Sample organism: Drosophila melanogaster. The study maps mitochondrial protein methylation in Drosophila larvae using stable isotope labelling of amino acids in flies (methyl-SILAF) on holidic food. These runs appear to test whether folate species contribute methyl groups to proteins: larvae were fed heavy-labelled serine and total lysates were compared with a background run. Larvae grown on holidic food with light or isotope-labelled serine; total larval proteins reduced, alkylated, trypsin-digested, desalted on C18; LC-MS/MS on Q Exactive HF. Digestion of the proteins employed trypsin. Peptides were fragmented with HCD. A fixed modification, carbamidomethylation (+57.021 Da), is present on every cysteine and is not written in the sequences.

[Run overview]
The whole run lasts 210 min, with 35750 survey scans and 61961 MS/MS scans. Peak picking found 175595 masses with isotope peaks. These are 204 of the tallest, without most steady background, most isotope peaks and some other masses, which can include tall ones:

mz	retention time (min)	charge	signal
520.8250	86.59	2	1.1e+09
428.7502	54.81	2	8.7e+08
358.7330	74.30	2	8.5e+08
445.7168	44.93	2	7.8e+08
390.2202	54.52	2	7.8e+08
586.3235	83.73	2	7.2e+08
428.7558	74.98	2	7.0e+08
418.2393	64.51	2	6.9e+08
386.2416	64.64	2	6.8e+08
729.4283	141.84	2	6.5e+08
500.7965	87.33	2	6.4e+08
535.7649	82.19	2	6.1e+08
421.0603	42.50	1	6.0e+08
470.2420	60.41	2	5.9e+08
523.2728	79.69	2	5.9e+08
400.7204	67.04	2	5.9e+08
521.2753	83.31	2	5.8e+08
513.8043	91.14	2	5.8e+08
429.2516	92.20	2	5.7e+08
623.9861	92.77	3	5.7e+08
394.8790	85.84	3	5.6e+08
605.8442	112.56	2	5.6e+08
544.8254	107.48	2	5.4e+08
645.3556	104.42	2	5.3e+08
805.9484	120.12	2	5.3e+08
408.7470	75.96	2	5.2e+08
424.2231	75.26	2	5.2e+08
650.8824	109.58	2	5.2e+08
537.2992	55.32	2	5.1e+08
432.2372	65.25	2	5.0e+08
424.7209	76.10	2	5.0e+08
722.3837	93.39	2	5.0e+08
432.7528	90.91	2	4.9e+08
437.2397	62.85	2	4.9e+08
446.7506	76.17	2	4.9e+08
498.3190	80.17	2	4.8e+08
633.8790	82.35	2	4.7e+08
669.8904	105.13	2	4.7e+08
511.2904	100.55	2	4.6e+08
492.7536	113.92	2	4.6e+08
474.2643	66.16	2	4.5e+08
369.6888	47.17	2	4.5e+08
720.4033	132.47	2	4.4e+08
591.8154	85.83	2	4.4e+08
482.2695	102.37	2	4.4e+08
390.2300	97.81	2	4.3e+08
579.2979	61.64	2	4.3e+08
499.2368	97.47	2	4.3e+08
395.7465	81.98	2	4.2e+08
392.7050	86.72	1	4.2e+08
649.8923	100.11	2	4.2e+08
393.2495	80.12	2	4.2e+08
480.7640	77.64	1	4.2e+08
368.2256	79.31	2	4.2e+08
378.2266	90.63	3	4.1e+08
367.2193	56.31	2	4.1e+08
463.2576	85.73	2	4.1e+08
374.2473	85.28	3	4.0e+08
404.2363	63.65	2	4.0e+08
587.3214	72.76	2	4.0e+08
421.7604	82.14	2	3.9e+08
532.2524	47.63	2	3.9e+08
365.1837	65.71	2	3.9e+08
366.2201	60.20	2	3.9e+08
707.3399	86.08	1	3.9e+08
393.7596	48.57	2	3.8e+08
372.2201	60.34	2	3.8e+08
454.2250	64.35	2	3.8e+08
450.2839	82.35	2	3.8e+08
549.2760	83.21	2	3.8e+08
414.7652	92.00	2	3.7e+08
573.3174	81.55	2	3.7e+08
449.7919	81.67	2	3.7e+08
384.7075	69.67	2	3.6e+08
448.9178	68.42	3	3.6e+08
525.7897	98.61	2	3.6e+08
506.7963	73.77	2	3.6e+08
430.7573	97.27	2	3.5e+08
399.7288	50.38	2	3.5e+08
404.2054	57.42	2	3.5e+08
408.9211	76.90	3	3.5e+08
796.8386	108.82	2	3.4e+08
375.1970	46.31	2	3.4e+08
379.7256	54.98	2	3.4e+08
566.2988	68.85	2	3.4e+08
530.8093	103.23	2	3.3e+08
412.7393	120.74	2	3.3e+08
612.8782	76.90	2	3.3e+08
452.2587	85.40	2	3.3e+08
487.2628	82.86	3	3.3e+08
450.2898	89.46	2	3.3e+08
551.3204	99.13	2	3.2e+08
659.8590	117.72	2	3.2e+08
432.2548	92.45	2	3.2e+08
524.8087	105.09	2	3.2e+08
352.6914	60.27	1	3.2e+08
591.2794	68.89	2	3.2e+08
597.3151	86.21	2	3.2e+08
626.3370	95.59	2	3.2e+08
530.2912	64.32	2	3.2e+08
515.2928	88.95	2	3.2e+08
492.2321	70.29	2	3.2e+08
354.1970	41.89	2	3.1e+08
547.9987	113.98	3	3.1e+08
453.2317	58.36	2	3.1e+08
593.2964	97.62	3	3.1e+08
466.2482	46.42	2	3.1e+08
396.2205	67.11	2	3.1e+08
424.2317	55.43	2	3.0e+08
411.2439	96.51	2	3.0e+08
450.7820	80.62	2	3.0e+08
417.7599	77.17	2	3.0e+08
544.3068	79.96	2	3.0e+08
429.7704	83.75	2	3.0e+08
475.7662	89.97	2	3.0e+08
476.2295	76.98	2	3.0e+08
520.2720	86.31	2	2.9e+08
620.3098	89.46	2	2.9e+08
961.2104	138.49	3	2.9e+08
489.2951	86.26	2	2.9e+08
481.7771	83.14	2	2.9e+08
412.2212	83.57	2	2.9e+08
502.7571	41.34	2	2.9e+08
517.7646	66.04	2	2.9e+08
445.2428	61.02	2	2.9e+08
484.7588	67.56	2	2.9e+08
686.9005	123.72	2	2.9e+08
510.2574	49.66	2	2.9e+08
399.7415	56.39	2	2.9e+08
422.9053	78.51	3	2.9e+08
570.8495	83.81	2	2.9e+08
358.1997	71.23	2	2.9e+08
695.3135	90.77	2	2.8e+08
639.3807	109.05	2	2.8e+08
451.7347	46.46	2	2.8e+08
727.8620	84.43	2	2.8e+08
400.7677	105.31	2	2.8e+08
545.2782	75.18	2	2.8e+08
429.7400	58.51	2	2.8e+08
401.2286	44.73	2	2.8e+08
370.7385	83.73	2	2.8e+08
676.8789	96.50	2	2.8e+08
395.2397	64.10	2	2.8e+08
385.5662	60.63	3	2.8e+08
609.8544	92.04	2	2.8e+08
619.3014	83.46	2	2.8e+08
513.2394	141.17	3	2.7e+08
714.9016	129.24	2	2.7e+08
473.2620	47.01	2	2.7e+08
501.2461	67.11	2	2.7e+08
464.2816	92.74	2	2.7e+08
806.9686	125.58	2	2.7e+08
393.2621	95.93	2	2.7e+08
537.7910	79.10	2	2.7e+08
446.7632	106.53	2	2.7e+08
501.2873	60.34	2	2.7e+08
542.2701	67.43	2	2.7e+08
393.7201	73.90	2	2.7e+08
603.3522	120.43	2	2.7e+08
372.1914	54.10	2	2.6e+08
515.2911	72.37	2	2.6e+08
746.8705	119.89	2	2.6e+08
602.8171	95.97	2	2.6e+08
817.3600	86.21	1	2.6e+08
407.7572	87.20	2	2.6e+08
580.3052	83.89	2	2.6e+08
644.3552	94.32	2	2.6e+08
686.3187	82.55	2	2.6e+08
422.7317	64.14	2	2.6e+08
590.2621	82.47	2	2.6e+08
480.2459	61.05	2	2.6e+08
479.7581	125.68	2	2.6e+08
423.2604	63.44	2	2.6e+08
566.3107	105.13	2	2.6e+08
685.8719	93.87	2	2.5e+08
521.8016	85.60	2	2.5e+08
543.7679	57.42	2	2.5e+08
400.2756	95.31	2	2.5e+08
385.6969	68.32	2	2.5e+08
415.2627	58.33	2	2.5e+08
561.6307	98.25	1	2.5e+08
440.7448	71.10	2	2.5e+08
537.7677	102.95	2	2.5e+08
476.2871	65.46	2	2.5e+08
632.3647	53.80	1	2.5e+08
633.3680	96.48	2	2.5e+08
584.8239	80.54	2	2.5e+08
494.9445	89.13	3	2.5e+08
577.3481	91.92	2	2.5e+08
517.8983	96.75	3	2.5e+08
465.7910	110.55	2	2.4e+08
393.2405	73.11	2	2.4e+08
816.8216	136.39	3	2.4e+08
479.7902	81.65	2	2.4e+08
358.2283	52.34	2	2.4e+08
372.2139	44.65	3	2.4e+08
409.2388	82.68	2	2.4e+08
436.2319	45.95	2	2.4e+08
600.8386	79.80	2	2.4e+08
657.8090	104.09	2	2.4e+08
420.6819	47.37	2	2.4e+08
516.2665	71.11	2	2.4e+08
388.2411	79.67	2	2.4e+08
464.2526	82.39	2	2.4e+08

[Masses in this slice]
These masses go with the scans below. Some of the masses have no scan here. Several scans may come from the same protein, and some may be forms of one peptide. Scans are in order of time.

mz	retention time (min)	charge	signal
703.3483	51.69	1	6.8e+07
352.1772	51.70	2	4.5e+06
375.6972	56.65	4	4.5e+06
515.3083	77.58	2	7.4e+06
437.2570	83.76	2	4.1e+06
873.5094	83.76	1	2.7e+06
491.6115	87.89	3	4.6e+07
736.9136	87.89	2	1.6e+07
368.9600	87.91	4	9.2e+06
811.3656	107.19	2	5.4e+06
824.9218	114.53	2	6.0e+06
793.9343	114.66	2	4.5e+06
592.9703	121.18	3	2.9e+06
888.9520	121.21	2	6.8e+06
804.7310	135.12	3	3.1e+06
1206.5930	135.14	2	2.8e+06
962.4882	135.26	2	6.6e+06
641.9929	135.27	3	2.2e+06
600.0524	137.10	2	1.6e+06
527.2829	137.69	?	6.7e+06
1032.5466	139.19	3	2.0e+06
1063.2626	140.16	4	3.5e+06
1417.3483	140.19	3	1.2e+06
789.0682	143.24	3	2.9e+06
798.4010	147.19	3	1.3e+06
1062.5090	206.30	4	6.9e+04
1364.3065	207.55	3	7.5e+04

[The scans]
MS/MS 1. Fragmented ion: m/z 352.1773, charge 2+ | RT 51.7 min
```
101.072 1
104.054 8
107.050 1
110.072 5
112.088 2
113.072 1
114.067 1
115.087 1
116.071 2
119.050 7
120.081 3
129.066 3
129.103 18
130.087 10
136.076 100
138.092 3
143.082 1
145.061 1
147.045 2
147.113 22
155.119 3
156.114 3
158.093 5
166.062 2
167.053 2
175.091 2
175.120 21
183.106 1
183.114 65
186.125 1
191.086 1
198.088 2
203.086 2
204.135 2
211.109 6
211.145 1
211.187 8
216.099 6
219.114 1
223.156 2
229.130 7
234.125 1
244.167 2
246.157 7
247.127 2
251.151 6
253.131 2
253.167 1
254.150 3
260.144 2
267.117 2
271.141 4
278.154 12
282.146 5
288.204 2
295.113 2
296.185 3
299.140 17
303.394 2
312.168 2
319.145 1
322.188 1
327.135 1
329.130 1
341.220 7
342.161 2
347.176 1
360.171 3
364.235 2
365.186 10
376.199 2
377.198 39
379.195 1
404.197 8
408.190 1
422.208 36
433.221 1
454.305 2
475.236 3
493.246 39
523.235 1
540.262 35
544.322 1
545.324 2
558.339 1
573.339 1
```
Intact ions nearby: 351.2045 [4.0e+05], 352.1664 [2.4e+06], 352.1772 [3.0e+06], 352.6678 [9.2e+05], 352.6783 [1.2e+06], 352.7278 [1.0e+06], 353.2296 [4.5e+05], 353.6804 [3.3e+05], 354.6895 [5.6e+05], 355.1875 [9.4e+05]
Call: (-17.03)-QVAGSMK 99%
Protein: ATP synthase subunit alpha, mitochondrial (blw, P35381)
Matched peaks: a2 = 183.114 | y5 = 493.246 | y4 = 422.208 | y1 = 147.113 | y1-H2O = 129.103 | y2 = 278.154 | y1-NH3 = 130.087 | y3 = 365.186 | imm. M = 104.054 | y4-H2O = 404.197 | b2 = 211.109 | AGS internal = 216.099 | b3 = 282.146 | y5-H2O = 475.236 | a3 = 254.150 | AGS-H2O internal = 198.088 | y5^2 = 247.127 | y2-H2O = 260.144 | imm. Q = 101.072 | y3-H2O = 347.176 | b5-H2O = 408.190

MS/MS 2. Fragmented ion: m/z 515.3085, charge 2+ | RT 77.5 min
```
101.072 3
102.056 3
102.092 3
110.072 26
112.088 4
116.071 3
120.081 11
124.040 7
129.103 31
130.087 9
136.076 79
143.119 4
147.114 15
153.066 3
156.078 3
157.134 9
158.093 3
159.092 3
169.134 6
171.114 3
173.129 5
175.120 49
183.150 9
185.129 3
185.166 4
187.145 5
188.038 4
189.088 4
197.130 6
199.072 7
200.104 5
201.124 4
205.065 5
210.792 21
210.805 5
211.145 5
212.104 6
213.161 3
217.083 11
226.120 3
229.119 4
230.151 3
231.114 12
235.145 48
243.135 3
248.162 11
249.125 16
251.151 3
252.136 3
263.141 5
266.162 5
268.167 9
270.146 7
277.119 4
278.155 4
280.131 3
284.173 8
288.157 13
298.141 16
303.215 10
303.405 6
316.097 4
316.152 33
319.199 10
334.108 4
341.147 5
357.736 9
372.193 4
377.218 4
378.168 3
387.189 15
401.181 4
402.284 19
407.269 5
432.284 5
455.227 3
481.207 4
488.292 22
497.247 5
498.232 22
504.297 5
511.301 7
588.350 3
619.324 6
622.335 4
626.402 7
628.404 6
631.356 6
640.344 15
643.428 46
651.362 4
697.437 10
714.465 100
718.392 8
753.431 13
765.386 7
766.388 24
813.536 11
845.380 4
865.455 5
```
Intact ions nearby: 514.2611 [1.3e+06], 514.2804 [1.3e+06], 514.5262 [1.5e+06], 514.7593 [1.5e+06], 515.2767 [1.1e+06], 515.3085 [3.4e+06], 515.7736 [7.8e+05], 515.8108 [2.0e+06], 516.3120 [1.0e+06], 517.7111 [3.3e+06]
Call: (+27.99)-STVAQIVKR 85% / something unlisted 15%
Protein: ATP synthase subunit alpha, mitochondrial (blw, P35381)
Matched peaks: y6 = 714.465 | y1 = 175.120 | y5 = 643.428 | b3 = 316.152 | y3 = 402.284 | b3-H2O = 298.141 | b4 = 387.189 | a3 = 288.157 | y7 = 813.536 | b2 = 217.083 | y6-NH3 = 697.437 | y2 = 303.215 | y6^2 = 357.736 | y5-NH3 = 626.402 | b2-H2O = 199.072 | y7^2 = 407.269 | a2 = 189.088 | imm. R-NH3 = 112.088 | y1-NH3 = 158.093 | imm. Q = 101.072

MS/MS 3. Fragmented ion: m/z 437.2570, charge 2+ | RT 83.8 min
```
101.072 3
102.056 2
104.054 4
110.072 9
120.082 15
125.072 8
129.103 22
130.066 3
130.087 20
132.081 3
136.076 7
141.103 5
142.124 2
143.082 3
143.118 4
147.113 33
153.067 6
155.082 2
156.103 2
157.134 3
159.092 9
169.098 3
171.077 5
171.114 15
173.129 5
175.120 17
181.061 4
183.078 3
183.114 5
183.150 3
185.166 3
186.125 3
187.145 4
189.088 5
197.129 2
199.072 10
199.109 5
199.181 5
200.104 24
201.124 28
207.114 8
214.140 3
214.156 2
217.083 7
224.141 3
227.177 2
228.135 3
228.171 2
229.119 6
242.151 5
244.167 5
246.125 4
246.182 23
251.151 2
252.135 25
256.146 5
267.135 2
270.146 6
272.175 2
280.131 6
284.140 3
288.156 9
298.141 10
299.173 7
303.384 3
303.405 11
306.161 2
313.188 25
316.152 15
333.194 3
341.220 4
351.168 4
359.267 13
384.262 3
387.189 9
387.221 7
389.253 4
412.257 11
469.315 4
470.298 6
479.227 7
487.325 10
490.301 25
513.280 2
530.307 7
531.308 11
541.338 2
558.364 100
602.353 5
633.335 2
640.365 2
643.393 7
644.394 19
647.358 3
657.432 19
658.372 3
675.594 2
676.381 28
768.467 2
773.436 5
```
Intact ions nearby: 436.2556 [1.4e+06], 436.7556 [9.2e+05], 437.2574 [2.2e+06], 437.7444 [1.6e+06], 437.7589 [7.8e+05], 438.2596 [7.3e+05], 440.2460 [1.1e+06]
Relative to scan 2, this peptide measures about 156.10 Da lighter. The peaks in common include that scan's b2, b3 and b4. Shifted by that mass: that scan's y2 to 147.113 (y1 here), y3 to 246.182 (y2 here), y5 to 487.325 (y4 here), y6 to 558.364 (y5 here), y7 to 657.432 (y6 here).
Call: (+27.99)-STVAQIVK 85% / something unlisted 15%
Protein: ATP synthase subunit alpha, mitochondrial (blw, P35381)
Matched peaks: y5 = 558.364 | y1 = 147.113 | AQI internal = 313.188 | y2 = 246.182 | y1-H2O = 129.103 | y1-NH3 = 130.087 | y6 = 657.432 | b3 = 316.152 | y3 = 359.267 | VAQI internal = 412.257 | y4 = 487.325 | b3-H2O = 298.141 | b2-H2O = 199.072 | b4 = 387.189 | a3 = 288.156 | VAQ internal = 299.173 | b2 = 217.083 | y4-NH3 = 470.298 | a2 = 189.088 | y4^2 = 244.167 | y4-H2O = 469.315 | QIV internal = 341.220 | imm. Q = 101.072 | y5-NH3 = 541.338 | y2-H2O = 228.171

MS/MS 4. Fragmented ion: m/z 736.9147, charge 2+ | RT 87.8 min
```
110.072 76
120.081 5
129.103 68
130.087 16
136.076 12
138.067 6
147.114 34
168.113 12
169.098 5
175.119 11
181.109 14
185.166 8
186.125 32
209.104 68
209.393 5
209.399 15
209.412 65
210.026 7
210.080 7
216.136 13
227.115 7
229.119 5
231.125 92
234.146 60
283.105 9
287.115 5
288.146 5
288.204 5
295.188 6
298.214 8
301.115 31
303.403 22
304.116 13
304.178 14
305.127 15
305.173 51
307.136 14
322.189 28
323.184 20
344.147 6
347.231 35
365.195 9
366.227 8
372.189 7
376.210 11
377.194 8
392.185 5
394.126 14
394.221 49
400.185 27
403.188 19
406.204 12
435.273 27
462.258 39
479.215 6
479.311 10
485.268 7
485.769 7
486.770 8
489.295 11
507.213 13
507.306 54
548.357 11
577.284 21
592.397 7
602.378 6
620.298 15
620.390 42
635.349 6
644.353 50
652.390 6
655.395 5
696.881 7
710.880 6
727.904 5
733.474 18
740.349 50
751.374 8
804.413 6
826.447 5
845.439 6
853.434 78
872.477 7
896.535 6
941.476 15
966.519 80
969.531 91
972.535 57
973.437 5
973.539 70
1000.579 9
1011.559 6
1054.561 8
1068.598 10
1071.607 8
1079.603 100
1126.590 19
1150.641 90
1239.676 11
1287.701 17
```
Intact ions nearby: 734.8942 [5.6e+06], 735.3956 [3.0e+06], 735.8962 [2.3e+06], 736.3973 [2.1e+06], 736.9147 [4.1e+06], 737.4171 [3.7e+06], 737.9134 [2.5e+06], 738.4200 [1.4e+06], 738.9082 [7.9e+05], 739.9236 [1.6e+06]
Call: GKHALIIYDDLSK 99%
Protein: ATP synthase subunit alpha, mitochondrial (blw, P35381)
Matched peaks: y9 = 1079.603 | y10 = 1150.641 | y8 = 966.519 | y7 = 853.434 | imm. H = 110.072 | HA internal = 209.104 | y1-H2O = 129.103 | y2 = 234.146 | b5 = 507.306 | b3-H2O = 305.173 | y11^2 = 644.353 | y6 = 740.349 | b4 = 394.221 | b6 = 620.390 | y4 = 462.258 | y3 = 347.231 | y1 = 147.114 | b2 = 186.125 | HAL internal = 322.189 | HALI internal = 435.273 | y5 = 577.284 | b3 = 323.184 | b10 = 1126.590 | b7 = 733.474 | y11 = 1287.701 | y1-NH3 = 130.087 | YDD internal = 394.126 | HA-CO internal = 181.109 | IYDD internal = 507.213 | y2-H2O = 216.136 | imm. Y = 136.076 | b2-H2O = 168.113 | b4-H2O = 376.210 | b11 = 1239.676 | b5-H2O = 489.295 | a5 = 479.311 | b4-NH3 = 377.194 | a4 = 366.227 | ALI internal = 298.214 | a6 = 592.397 | b8 = 896.535 | b6-H2O = 602.378 | y11-H2O^2 = 635.349 | a3 = 295.188 | DDL internal = 344.147 | b9 = 1011.559 | DL internal = 229.119 | IYD internal = 392.185 | b2-NH3 = 169.098 | p-H2O^2 = 727.904

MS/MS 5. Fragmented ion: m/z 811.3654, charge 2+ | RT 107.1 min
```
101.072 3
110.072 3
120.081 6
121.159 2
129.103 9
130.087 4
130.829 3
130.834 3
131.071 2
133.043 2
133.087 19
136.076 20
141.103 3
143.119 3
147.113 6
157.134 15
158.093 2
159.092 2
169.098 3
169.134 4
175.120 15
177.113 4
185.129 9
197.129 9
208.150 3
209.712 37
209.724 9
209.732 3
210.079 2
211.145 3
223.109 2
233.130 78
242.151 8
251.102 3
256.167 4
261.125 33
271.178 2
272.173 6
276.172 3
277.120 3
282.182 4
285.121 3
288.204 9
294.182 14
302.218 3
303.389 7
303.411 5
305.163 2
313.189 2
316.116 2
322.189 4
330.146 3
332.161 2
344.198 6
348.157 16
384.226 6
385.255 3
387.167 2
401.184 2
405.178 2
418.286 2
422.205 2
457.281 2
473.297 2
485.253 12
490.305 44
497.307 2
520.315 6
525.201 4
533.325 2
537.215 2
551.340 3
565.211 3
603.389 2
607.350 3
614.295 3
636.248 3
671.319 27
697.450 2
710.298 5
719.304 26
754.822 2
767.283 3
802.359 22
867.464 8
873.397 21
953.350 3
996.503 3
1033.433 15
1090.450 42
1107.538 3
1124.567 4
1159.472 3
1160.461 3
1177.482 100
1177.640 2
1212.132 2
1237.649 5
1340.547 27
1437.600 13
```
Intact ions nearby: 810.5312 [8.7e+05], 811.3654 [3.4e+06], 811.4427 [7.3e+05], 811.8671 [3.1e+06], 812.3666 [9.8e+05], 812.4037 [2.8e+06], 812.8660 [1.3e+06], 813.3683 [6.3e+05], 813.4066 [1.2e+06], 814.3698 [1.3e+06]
Call: LAPYSGCAMGEYFR 99%
Protein: ATP synthase subunit alpha, mitochondrial (blw, P35381)
Matched peaks: y10 = 1177.482 | PY-CO internal = 233.130 | y9 = 1090.450 | PY internal = 261.125 | y5 = 671.319 | y11 = 1340.547 | y12^2 = 719.304 | y6 = 802.359 | y7 = 873.397 | imm. Y = 136.076 | PYS internal = 348.157 | y8 = 1033.433 | y1 = 175.120 | a2 = 157.134 | y12 = 1437.600 | y3 = 485.253 | b2 = 185.129 | imm. F = 120.081 | y12-H2O^2 = 710.298 | b3 = 282.182 | y2 = 322.189 | AP internal = 169.098 | PYS-H2O internal = 330.146 | PYSGC internal = 565.211 | y10-NH3 = 1160.461 | AP-CO internal = 141.103 | y4 = 614.295 | y10-H2O = 1159.472 | PYSGCA internal = 636.248 | YS internal = 251.102 | y13^2 = 754.822 | y1-NH3 = 158.093 | imm. C(cam) = 133.043 | PYSG internal = 405.178 | y2-NH3 = 305.163 | APY internal = 332.161 | y9-NH3^2 = 537.215 | YS-CO internal = 223.109

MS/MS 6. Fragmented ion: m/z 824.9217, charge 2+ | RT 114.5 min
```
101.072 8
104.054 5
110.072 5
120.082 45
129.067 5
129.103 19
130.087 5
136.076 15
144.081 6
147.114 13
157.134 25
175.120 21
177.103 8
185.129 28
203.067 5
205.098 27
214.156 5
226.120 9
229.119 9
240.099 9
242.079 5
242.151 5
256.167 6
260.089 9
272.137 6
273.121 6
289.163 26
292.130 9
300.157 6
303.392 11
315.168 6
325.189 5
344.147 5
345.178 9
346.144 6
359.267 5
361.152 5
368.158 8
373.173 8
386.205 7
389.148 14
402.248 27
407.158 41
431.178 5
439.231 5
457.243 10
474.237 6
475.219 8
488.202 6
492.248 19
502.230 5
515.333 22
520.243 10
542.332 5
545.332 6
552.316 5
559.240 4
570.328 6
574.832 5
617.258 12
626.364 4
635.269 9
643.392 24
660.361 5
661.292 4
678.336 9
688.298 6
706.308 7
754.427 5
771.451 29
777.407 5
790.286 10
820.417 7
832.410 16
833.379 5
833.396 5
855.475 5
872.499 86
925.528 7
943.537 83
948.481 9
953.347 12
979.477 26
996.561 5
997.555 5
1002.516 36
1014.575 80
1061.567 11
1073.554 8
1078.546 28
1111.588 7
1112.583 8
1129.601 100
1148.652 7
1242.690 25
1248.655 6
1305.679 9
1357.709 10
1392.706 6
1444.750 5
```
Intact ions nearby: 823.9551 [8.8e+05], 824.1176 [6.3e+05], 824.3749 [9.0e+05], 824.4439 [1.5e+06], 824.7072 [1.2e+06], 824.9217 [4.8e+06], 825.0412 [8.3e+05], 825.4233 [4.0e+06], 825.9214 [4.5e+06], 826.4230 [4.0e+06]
Call: FGSDLDAATQQLLNR 99%
Protein: ATP synthase subunit alpha, mitochondrial (blw, P35381)
Matched peaks: y10 = 1129.601 | y7 = 872.499 | y8 = 943.537 | y9 = 1014.575 | imm. F = 120.082 | b4 = 407.158 | y6 = 771.451 | b2 = 205.098 | y3 = 402.248 | y2 = 289.163 | y11 = 1242.690 | y5 = 643.392 | y4 = 515.333 | y1 = 175.120 | a5 = 492.248 | b4-H2O = 389.148 | b6-H2O = 617.258 | b5 = 520.243 | y12 = 1357.709 | GSD internal = 260.089 | DL internal = 229.119 | b3 = 292.130 | b6 = 635.269 | y10-NH3 = 1112.583 | imm. Q = 101.072 | a2 = 177.103 | GSDL internal = 373.173 | b7 = 706.308 | y8-H2O = 925.528 | y10-H2O = 1111.588 | b7-H2O = 688.298 | y2-NH3 = 272.137 | LDA internal = 300.157 | y9-NH3 = 997.555 | QL-CO internal = 214.156 | y7-NH3 = 855.475 | SDLD internal = 431.178 | b5-H2O = 502.230 | y6-NH3 = 754.427 | DLD internal = 344.147 | SD internal = 203.067 | GSD-H2O internal = 242.079 | QL internal = 242.151 | y13 = 1444.750 | y9-H2O = 996.561 | y5-NH3 = 626.364

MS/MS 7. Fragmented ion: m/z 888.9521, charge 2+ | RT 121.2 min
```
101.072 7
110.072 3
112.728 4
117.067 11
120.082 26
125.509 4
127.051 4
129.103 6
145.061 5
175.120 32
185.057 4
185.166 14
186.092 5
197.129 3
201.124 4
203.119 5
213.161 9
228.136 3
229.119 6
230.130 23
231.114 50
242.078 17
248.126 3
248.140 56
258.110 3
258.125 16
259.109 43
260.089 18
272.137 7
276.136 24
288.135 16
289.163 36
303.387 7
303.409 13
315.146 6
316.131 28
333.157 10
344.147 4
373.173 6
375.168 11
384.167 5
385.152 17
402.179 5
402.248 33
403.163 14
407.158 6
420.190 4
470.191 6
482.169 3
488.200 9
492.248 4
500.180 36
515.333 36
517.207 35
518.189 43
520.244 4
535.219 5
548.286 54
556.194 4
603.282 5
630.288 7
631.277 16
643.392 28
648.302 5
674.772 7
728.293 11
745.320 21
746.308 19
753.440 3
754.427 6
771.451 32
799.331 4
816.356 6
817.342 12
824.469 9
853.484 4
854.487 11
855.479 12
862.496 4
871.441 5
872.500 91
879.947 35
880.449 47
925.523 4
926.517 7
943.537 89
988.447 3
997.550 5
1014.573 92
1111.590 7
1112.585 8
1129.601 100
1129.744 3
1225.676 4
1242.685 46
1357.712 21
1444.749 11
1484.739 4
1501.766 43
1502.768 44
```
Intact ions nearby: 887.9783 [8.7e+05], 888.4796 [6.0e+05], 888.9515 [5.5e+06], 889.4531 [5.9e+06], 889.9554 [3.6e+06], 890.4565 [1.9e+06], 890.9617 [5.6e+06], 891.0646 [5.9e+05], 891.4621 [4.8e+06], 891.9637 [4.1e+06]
Against scan 6, this peptide measures about 128.06 Da heavier. The peaks in common include that scan's y6, y7, y8, y9, y10, y11, y12 and y13. Shifted by that mass: that scan's b2 to 333.157 (b3 here), b3 to 420.190 (b4 here), b4 to 535.219 (b5 here), b5 to 648.302 (b6 here).
Call: QFGSDLDAATQQLLNR 99%
Protein: ATP synthase subunit alpha, mitochondrial (blw, P35381)
Matched peaks: y10 = 1129.601 | y9 = 1014.573 | y7 = 872.500 | y8 = 943.537 | a2 = 248.140 | p-H2O^2 iso1 = 880.449 | y11 = 1242.685 | y14 iso1 = 1502.768 | b2-NH3 = 259.109 | b5-NH3 = 518.189 | y14 = 1501.766 | y4 = 515.333 | y2 = 289.163 | b5-H2O = 517.207 | p-H2O^2 = 879.947 | y3 = 402.248 | y6 = 771.451 | y1 = 175.120 | y5 = 643.392 | b3-NH3 = 316.131 | imm. F = 120.082 | b2 = 276.136 | b7-H2O = 745.320 | y12 = 1357.712 | b7-NH3 = 746.308 | GSD internal = 260.089 | GSD-H2O internal = 242.078 | b2-H2O = 258.125 | b6-NH3 = 631.277 | b4-NH3 = 403.163 | b8-NH3 = 817.342 | y7-NH3 = 855.479 | y7-H2O = 854.487 | y13 = 1444.749 | GS-CO internal = 117.067 | b3 = 333.157 | y10-NH3 = 1112.585 | y2-NH3 = 272.137 | b6-H2O = 630.288 | y10-H2O = 1111.590 | y8-NH3 = 926.517 | a1 = 101.072 | b3-H2O = 315.146 | DL internal = 229.119 | GSDL internal = 373.173 | FGSD internal = 407.158 | y6-NH3 = 754.427 | b8-H2O = 816.356 | y9-NH3 = 997.550 | b4-H2O = 402.179 | GS internal = 145.061 | b5 = 535.219 | b6 = 648.302 | DLD internal = 344.147 | DL-CO internal = 201.124 | y8-H2O = 925.523 | b4 = 420.190 | GS-H2O internal = 127.051 | y14-NH3 = 1484.739 | LN internal = 228.136 | DAA internal = 258.110 | b10-H2O = 988.447

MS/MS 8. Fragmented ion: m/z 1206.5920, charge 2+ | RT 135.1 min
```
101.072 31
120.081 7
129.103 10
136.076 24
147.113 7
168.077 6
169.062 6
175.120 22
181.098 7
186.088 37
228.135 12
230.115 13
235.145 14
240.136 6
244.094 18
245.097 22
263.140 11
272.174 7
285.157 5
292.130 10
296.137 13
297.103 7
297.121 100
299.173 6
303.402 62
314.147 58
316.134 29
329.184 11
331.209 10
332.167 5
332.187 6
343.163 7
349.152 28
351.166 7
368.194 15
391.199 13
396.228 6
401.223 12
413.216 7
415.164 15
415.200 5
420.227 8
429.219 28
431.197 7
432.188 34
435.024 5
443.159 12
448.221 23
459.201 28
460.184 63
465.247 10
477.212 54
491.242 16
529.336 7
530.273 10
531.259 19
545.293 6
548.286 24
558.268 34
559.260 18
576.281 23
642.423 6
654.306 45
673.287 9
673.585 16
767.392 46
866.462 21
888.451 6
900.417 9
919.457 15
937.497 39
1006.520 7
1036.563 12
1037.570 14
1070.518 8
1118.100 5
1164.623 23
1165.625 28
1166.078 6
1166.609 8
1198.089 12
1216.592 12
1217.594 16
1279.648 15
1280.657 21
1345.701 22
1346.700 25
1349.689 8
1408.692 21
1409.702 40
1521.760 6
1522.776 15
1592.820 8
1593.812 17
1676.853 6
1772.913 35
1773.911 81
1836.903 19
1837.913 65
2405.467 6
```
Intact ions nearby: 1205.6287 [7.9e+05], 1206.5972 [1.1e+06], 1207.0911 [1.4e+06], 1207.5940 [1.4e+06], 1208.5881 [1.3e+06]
Call: QGQYVPM(+15.99)AIEDQVAVIYCGVR 99%
Protein: ATP synthase subunit alpha, mitochondrial (blw, P35381)
Matched peaks: b3-NH3 = 297.121 | b4-NH3 = 460.184 | b3 = 314.147 | b4 = 477.212 | y6 = 767.392 | y5 = 654.306 | y8 = 937.497 | b2 = 186.088 | y16-CH4SO = 1772.913 | b5-H2O = 558.268 | a1 = 101.072 | PM(+15.99)A internal = 316.134 | PM(+15.99)AI internal = 429.219 | y10 iso1 = 1165.625 | GQY internal = 349.152 | b4-H2O = 459.201 | imm. Y = 136.076 | a5 = 548.286 | y10 = 1164.623 | b5 = 576.281 | GQYV internal = 448.221 | PM(+15.99) internal = 245.097 | y1 = 175.120 | y7 = 866.462 | y12 = 1408.692 | y11 iso1 = 1280.657 | y16 = 1836.903 | b5-NH3 = 559.260 | DQ internal = 244.094 | y4 = 491.242 | y11 = 1279.648 | YV-CO internal = 235.145 | y9 iso1 = 1037.570 | b3-H2O = 296.137 | QYV internal = 391.199 | QV internal = 228.135 | p-NH3^2 = 1198.089 | y9 = 1036.563 | YV internal = 263.140 | y3 = 331.209 | QY internal = 292.130 | PM(+15.99)AIED internal = 673.287 | y14 = 1592.820 | DQV internal = 343.163 | QVA internal = 299.173 | b2-H2O = 168.077 | b2-NH3 = 169.062 | M(+15.99)AI internal = 332.167 | VPM(+15.99)A internal = 415.200

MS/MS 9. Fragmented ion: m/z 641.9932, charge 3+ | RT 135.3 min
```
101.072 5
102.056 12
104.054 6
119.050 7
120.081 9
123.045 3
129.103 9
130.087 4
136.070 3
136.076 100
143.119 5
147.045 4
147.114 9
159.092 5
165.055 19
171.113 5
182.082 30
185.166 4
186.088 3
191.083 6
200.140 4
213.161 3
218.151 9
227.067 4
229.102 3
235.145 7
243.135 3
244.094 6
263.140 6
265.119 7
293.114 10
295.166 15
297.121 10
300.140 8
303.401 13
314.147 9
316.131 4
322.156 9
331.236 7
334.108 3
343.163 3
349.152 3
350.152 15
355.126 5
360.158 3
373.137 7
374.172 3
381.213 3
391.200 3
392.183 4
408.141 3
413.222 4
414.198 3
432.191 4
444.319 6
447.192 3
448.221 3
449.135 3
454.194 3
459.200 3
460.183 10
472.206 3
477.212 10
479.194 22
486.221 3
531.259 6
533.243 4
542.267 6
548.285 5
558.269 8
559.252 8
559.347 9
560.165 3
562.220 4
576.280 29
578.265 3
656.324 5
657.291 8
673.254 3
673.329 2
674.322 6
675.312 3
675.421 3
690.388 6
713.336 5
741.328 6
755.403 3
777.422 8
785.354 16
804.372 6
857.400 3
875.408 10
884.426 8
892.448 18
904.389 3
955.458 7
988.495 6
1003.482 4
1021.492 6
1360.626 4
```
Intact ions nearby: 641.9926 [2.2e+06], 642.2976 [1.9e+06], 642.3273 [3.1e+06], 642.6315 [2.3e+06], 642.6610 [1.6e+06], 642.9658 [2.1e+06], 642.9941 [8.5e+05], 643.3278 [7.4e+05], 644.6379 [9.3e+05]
Against scan 8, this peptide measures about 488.21 Da lighter. The peaks in common include scan 8's b2, b3, b4 and b5.
Call: QGQYVPMAIEDQVAVIY 99%
Protein: ATP synthase subunit alpha, mitochondrial (blw, P35381)
Matched peaks: imm. Y = 136.076 | y1 = 182.082 | b5 = 576.280 | y2 = 295.166 | imm. E = 102.056 | b3-NH3 = 297.121 | b8 = 875.408 | b4 = 477.212 | b4-NH3 = 460.183 | b3 = 314.147 | b5-NH3 = 559.252 | PMA internal = 300.140 | b5-H2O = 558.269 | PMAIED internal = 657.291 | EDQ internal = 373.137 | PMAIE internal = 542.267 | b9 = 988.495 | b7 = 804.372 | imm. M = 104.054 | a1 = 101.072 | a5 = 548.285 | EDQ-H2O internal = 355.126 | PMAI internal = 413.222 | b12 = 1360.626 | b4-H2O = 459.200 | GQYV internal = 448.221 | GQY internal = 349.152 | b2 = 186.088 | EDQV internal = 472.206 | QYV internal = 391.200 | DQVA internal = 414.198 | IEDQ internal = 486.221 | DQV internal = 343.163 | b8-H2O = 857.400 | b6 = 673.329

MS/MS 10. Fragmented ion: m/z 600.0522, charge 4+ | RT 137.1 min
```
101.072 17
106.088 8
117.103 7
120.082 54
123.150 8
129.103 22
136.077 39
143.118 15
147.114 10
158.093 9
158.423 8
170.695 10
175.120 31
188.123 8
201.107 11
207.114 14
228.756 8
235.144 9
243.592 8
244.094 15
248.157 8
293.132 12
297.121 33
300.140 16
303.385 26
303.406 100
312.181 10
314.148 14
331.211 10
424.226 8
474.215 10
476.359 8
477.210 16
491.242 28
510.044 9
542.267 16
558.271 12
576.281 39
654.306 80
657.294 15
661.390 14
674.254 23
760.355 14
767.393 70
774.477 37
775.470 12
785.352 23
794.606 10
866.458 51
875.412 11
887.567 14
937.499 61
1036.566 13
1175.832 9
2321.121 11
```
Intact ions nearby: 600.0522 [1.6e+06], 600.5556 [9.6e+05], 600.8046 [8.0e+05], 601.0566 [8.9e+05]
Call: QGQYVPMAIEDQVAVIYCGVR at M+1 99%
Protein: ATP synthase subunit alpha, mitochondrial (blw, P35381)
Matched peaks: y5 = 654.306 | y6 = 767.393 | y8 = 937.499 | y7 = 866.458 | imm. Y = 136.077 | b5 = 576.281 | b3-NH3 = 297.121 | y1 = 175.120 | y4 = 491.242 | a1 = 101.072 | PMA internal = 300.140 | b4 = 477.210 | PMAIE internal = 542.267 | PMAIED internal = 657.294 | DQ internal = 244.094 | b3 = 314.148 | y9 = 1036.566 | b5-H2O = 558.271 | b8 = 875.412 | y3 = 331.211 | y4-NH3 = 474.215 | a2 = 158.093

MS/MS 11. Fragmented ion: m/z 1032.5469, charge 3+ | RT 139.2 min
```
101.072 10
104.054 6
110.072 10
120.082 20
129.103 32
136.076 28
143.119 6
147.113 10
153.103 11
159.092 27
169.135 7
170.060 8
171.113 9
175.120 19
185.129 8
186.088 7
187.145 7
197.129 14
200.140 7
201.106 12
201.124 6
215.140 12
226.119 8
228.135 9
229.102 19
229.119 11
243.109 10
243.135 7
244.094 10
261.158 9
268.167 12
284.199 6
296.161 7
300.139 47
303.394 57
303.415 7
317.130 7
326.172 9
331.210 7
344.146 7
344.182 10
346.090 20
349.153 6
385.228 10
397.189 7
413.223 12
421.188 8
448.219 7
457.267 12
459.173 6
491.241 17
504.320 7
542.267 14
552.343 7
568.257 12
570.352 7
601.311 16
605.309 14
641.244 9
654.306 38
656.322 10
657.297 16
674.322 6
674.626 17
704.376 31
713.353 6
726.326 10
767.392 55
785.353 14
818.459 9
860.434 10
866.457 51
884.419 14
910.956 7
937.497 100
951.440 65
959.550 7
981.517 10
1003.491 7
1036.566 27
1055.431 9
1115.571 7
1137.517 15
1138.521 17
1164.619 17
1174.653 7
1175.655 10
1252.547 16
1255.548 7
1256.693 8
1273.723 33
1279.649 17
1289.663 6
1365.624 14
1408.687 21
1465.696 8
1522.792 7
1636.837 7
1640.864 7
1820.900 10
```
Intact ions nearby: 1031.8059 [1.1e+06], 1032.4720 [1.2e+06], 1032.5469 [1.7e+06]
Call: LTELLKQGQYVPMAIEDQVAVIYCGVR at M+2 99%
Protein: ATP synthase subunit alpha, mitochondrial (blw, P35381)
Matched peaks: y8 = 937.497 | y6 = 767.392 | y7 = 866.457 | PMA internal = 300.139 | y5 = 654.306 | b11 = 1273.723 | imm. Y = 136.076 | y9 = 1036.566 | y12 = 1408.687 | y1 = 175.120 | y11 = 1279.649 | y10 = 1164.619 | y4 = 491.241 | PMAIED internal = 657.297 | b2-H2O = 197.129 | PMAIE internal = 542.267 | b2 = 215.140 | PMAI internal = 413.223 | b4 = 457.267 | imm. Q = 101.072 | b10 iso1 = 1175.655 | y16 = 1820.900 | b3 = 344.182 | b3-H2O = 326.172 | b11-NH3 = 1256.693 | b5 = 570.352 | GQYV internal = 448.219 | y3 = 331.210 | y16^2 = 910.956 | a2 = 187.145 | b5-H2O = 552.343 | b10 = 1174.653 | CGV internal = 317.130 | AVI internal = 284.199 | imm. M = 104.054 | GQY internal = 349.153

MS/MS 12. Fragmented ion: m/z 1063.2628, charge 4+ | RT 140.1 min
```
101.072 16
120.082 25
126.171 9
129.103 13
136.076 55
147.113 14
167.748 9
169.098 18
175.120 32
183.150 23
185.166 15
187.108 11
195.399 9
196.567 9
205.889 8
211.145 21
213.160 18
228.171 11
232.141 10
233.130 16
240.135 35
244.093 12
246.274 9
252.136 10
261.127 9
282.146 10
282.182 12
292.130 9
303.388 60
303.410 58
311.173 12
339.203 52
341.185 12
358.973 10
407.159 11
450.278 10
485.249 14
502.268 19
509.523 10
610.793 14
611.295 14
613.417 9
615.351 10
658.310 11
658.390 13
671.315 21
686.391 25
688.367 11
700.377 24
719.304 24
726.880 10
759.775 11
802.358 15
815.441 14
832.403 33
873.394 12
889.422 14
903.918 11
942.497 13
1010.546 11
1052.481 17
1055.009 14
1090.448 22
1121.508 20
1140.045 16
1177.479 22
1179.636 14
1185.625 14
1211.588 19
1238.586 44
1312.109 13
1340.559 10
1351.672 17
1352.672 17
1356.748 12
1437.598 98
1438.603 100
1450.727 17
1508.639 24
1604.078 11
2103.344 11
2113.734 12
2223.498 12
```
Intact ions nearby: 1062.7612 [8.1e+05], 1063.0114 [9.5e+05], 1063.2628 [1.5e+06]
Call: RLTDSGAMGYSVIVSATASDAAPLQYLAPYSGCAMGEYFR at M+3 90%
Protein: ATP synthase subunit alpha, mitochondrial (blw, P35381)
Matched peaks: y12 iso1 = 1438.603 | y12 = 1437.598 | imm. Y = 136.076 | PLQ internal = 339.203 | b12 = 1238.586 | AAP internal = 240.135 | b8 = 832.403 | y1 = 175.120 | imm. F = 120.082 | PLQYLA internal = 686.391 | y12^2 = 719.304 | y13 = 1508.639 | y9 = 1090.448 | y10 = 1177.479 | y5 = 671.315 | b11-H2O = 1121.508 | PLQY internal = 502.268 | b13 iso1 = 1352.672 | b13 = 1351.672 | b10 = 1052.481 | b14 = 1450.727 | imm. Q = 101.072 | y6 = 802.358 | b12-H2O^2 iso1 = 611.295 | y3 = 485.249 | b9 = 889.422 | b12-H2O^2 = 610.793 | APL internal = 282.182 | y7 = 873.394 | PLQYL internal = 615.351 | y11 = 1340.559

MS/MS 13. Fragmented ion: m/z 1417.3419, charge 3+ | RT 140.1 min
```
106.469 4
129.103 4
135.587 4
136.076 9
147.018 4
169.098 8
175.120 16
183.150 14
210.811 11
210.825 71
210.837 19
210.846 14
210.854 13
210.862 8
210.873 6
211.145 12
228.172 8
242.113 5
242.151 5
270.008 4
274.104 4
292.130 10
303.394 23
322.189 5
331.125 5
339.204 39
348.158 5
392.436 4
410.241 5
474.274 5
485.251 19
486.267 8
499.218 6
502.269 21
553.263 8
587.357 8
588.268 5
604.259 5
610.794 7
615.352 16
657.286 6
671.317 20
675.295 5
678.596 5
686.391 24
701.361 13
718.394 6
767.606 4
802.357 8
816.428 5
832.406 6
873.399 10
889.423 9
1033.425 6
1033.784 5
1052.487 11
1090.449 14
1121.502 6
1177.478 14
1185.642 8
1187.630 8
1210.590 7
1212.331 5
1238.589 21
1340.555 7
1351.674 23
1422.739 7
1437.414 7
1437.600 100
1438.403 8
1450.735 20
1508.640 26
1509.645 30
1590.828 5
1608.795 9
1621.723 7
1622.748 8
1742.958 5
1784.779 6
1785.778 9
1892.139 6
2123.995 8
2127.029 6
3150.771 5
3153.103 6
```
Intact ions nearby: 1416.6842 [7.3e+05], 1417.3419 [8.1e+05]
Call: RLTDSGAMGYSVIVSATASDAAPLQYLAPYSGCAMGEYFR at M+3 85% / RLTDSGAMGYSVIVSATASDAAPLQ(+0.98)YLAPYSGCAMGEYFR at M+2 10%
The 1 Da shift has two readings: isotope or deamidation.
Protein: ATP synthase subunit alpha, mitochondrial (blw, P35381)
Matched peaks for the leading candidate: y12 = 1437.600 | PLQ internal = 339.204 | y13 iso1 = 1509.645 | y13 = 1508.640 | PLQYLA internal = 686.391 | b13 = 1351.674 | b12 = 1238.589 | PLQY internal = 502.269 | b14 = 1450.735 | y5 = 671.317 | y3 = 485.251 | PLQYL internal = 615.352 | y1 = 175.120 | y9 = 1090.449 | y10 = 1177.478 | PL-CO internal = 183.150 | b7 = 701.361 | PL internal = 211.145 | b10 = 1052.487 | y7 = 873.399 | QY internal = 292.130 | imm. Y = 136.076 | y15 iso1 = 1785.778 | b9 = 889.423 | b4 = 486.267 | p^2 = 2123.995 | y6 = 802.357 | AP internal = 169.098 | b12-H2O^2 = 610.794 | a14 = 1422.739 | y14 = 1621.723 | y11 = 1340.555 | a12 = 1210.590 | b11-H2O = 1121.502 | y8 = 1033.425 | b8 = 832.406 | y15 = 1784.779 | y2 = 322.189 | LQ internal = 242.151 | DSGA internal = 331.125 | APLQ internal = 410.241 | PYS internal = 348.158 | ASD internal = 274.104

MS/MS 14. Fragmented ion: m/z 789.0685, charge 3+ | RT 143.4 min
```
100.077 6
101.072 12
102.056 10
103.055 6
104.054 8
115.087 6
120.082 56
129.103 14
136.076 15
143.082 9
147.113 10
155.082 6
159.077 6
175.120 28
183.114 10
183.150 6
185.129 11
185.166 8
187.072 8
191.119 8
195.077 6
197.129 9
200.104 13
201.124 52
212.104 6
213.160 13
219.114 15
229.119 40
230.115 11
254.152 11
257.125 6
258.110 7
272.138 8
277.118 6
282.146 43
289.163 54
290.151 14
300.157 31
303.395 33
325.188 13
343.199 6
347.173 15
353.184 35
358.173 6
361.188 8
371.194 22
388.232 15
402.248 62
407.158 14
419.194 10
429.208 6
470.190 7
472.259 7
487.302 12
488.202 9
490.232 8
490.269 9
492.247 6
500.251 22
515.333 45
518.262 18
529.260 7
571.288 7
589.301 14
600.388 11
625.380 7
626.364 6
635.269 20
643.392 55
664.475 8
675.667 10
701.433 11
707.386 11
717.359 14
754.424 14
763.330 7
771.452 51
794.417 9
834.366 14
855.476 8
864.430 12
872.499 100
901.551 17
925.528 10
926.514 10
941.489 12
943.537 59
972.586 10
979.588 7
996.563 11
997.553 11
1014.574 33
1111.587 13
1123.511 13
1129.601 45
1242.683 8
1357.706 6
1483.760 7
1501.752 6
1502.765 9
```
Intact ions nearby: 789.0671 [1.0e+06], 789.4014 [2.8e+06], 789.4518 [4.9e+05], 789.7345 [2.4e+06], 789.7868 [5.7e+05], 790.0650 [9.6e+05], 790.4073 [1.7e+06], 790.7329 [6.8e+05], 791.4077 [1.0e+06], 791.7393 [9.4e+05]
Relative to scan 7, the neutral mass is about 588.29 Da heavier. The peaks in common include scan 7's y5, y6, y7, y8, y9, y10, y11 and y12. Moved by the same mass: that scan's b2 to 864.430 (b8 here), b5 to 1123.511 (b11 here).
Call: EVAAFAQFGSDLDAATQQLLNR 99%
Protein: ATP synthase subunit alpha, mitochondrial (blw, P35381)
Matched peaks: y7 = 872.499 | y3 = 402.248 | y8 = 943.537 | imm. F = 120.082 | y5 = 643.392 | y2 = 289.163 | a2 = 201.124 | y6 = 771.452 | y4 = 515.333 | y10 = 1129.601 | b3-H2O = 282.146 | b2 = 229.119 | b4-H2O = 353.184 | y9 = 1014.574 | b3 = 300.157 | y1 = 175.120 | b4 = 371.194 | b5-H2O = 500.251 | b5 = 518.262 | AF internal = 219.114 | FAQ internal = 347.173 | b6 = 589.301 | b7 = 717.359 | AAF internal = 290.151 | y6-NH3 = 754.424 | FGSD internal = 407.158 | AQ internal = 200.104 | b11 = 1123.511 | y10-H2O = 1111.587 | imm. Q = 101.072 | b8 = 864.430 | y9-H2O = 996.563 | y9-NH3 = 997.553 | TQ internal = 230.115 | a1 = 102.056 | y8-H2O = 925.528 | y8-NH3 = 926.514 | AA internal = 143.082 | a5 = 490.269 | y7-NH3 = 855.476 | y2-NH3 = 272.138 | AF-CO internal = 191.119 | DA internal = 187.072 | AAFA internal = 361.188 | y11 = 1242.683 | DAA internal = 258.110 | y14-H2O = 1483.760 | b6-H2O = 571.288 | y5-NH3 = 626.364 | QQ internal = 257.125 | TQ-H2O internal = 212.104 | a4 = 343.199 | DA-CO internal = 159.077 | AA-CO internal = 115.087 | y12 = 1357.706 | TQQ internal = 358.173

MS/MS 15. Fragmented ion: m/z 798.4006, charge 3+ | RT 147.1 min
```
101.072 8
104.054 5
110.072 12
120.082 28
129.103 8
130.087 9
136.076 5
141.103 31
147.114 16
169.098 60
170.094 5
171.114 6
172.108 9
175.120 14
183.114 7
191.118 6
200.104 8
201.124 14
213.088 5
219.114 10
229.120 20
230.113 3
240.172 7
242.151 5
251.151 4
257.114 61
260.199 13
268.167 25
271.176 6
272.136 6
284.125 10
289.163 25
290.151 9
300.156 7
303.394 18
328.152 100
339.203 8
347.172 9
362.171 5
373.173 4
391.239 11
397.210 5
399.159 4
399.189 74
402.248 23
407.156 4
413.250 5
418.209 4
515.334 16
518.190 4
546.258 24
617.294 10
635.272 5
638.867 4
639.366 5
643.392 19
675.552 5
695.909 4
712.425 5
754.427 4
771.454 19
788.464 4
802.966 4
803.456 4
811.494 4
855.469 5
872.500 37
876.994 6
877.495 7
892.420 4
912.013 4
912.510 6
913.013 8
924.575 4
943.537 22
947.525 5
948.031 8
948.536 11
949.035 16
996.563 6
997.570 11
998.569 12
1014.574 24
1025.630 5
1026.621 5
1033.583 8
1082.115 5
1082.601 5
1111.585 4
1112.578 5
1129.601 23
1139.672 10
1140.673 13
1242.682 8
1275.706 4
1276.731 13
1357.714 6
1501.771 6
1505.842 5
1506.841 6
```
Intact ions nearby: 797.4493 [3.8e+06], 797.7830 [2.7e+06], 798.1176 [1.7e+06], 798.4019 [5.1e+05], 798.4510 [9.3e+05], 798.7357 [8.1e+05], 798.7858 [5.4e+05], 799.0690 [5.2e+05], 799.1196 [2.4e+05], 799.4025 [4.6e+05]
Against scan 14, the neutral mass is about 28.00 Da heavier. The peaks in common include scan 14's y5, y6, y7, y8, y9, y10, y11 and y12. Moved by the same mass: scan 14's b2 to 257.114, b3 to 328.152, b4 to 399.189, b5 to 546.258, b6 to 617.294.
Call: (+27.99)-EVAAFAQFGSDLDAATQQLLNR 90%
Protein: ATP synthase subunit alpha, mitochondrial (blw, P35381)
Matched peaks: b3 = 328.152 | b4 = 399.189 | b2 = 257.114 | y7 = 872.500 | imm. F = 120.082 | y2 = 289.163 | b5 = 546.258 | y9 = 1014.574 | y3 = 402.248 | y10 = 1129.601 | y8 = 943.537 | a2 = 229.120 | y5 = 643.392 | y6 = 771.454 | y4 = 515.334 | y1 = 175.120 | b6 = 617.294 | AF internal = 219.114 | FAQ internal = 347.172 | AQ-CO internal = 172.108 | AAF internal = 290.151 | AQ internal = 200.104 | imm. Q = 101.072 | y11 = 1242.682 | a3 = 300.156 | VA internal = 171.114 | y9-H2O = 996.563 | y14 = 1501.771 | y12 = 1357.714 | AF-CO internal = 191.118 | y2-NH3 = 272.136 | QL internal = 242.151 | y7-NH3 = 855.469 | y10-NH3 = 1112.578 | y6-NH3 = 754.427 | b8 = 892.420 | FGSD internal = 407.156 | AFAQ internal = 418.209 | y10-H2O = 1111.585 | GSDL internal = 373.173 | TQ internal = 230.113

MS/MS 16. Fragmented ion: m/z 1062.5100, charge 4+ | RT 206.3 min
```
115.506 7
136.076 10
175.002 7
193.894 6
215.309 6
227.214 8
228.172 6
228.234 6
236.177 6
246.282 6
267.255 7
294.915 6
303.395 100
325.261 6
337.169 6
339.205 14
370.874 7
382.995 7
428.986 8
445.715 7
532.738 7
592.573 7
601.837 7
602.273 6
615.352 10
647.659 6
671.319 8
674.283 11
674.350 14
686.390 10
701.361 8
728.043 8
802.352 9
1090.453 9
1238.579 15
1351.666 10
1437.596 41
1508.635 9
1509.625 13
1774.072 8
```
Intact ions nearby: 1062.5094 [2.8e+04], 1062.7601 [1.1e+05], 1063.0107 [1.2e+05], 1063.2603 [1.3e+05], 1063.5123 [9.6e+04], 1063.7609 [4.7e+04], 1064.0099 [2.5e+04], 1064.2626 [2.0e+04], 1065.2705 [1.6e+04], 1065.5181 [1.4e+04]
Compared with scan 5, the neutral mass is about 2625.29 Da heavier. Shared peaks include that scan's y5, y6, y9 and y12.
Call: RLTDSGAMGYSVIVSATASDAAPLQYLAPYSGCAMGEYFR 60% / something unlisted 40%
Protein: ATP synthase subunit alpha, mitochondrial (blw, P35381), if the peptide is right
Matched peaks: y12 = 1437.596 | b12 = 1238.579 | PLQ internal = 339.205 | b13 = 1351.666 | PLQYLA internal = 686.390 | PLQYL internal = 615.352 | imm. Y = 136.076 | y13 = 1508.635 | y6 = 802.352 | y9 = 1090.453 | y5 = 671.319 | b7 = 701.361

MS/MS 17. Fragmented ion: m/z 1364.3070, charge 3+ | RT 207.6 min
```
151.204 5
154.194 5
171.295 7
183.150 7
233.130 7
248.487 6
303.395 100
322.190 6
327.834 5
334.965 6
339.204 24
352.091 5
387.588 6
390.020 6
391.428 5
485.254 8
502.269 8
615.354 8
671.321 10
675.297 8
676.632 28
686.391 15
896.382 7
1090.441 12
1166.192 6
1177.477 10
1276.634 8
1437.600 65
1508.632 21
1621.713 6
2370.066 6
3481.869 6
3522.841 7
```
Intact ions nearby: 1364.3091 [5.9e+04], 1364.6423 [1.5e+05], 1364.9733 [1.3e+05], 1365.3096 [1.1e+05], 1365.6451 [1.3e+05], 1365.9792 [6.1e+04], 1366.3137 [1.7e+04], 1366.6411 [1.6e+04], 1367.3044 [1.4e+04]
Against scan 5, the neutral mass is about 2469.18 Da heavier. The peaks in common include scan 5's y2, y3, y5, y9, y10 and y12.
Call: LTDSGAMGYSVIVSATASDAAPLQYLAPYSGCAMGEYFR 60% / something unlisted 40%
Protein: ATP synthase subunit alpha, mitochondrial (blw, P35381), if the peptide is right
Matched peaks: y12 = 1437.600 | PLQ internal = 339.204 | y13 = 1508.632 | PLQYLA internal = 686.391 | y9 = 1090.441 | y5 = 671.321 | y10 = 1177.477 | PLQY internal = 502.269 | PLQYL internal = 615.354 | y3 = 485.254 | b13-H2O = 1276.634 | b9 = 896.382 | y2 = 322.190 | y14 = 1621.713

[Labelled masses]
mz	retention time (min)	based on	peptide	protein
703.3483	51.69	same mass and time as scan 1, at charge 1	(-17.03)-QVAGSMK	blw
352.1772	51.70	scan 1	(-17.03)-QVAGSMK	blw
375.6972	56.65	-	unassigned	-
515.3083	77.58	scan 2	(+27.99)-STVAQIVKR	blw
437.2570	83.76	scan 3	(+27.99)-STVAQIVK	blw
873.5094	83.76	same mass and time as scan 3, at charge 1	(+27.99)-STVAQIVK	blw
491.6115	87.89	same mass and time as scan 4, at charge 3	GKHALIIYDDLSK	blw
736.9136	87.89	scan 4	GKHALIIYDDLSK	blw
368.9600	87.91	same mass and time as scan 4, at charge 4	GKHALIIYDDLSK	blw
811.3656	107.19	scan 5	LAPYSGCAMGEYFR	blw
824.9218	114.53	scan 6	FGSDLDAATQQLLNR	blw
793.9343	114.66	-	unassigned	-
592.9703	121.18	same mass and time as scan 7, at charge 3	QFGSDLDAATQQLLNR	blw
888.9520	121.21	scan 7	QFGSDLDAATQQLLNR	blw
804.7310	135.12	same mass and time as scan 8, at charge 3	QGQYVPM(+15.99)AIEDQVAVIYCGVR	blw
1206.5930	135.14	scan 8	QGQYVPM(+15.99)AIEDQVAVIYCGVR	blw
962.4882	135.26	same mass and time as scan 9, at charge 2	QGQYVPMAIEDQVAVIY	blw
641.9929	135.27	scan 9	QGQYVPMAIEDQVAVIY	blw
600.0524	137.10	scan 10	QGQYVPMAIEDQVAVIYCGVR at M+1	blw
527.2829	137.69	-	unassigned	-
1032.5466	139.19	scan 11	LTELLKQGQYVPMAIEDQVAVIYCGVR at M+2	blw
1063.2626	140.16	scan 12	RLTDSGAMGYSVIVSATASDAAPLQYLAPYSGCAMGEYFR at M+3	blw
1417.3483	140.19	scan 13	RLTDSGAMGYSVIVSATASDAAPLQYLAPYSGCAMGEYFR at M+3	blw
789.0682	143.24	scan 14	EVAAFAQFGSDLDAATQQLLNR	blw
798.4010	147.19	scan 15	(+27.99)-EVAAFAQFGSDLDAATQQLLNR	blw
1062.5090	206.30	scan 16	RLTDSGAMGYSVIVSATASDAAPLQYLAPYSGCAMGEYFR (uncertain)	blw, if the peptide is right
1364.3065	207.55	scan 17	LTDSGAMGYSVIVSATASDAAPLQYLAPYSGCAMGEYFR (uncertain)	blw, if the peptide is right

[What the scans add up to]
- Scans 1, 2, 3, 4, 5, 6, 7, 8, 9, 10, 11, 12, 13, 14 and 15: 12 peptides of ATP synthase subunit alpha, mitochondrial (blw, P35381). These scans cover residues 253-300, 303-315, 427-433, 441-462 and 466-492 of its 552 residues. Scans 16 and 17 may belong here too.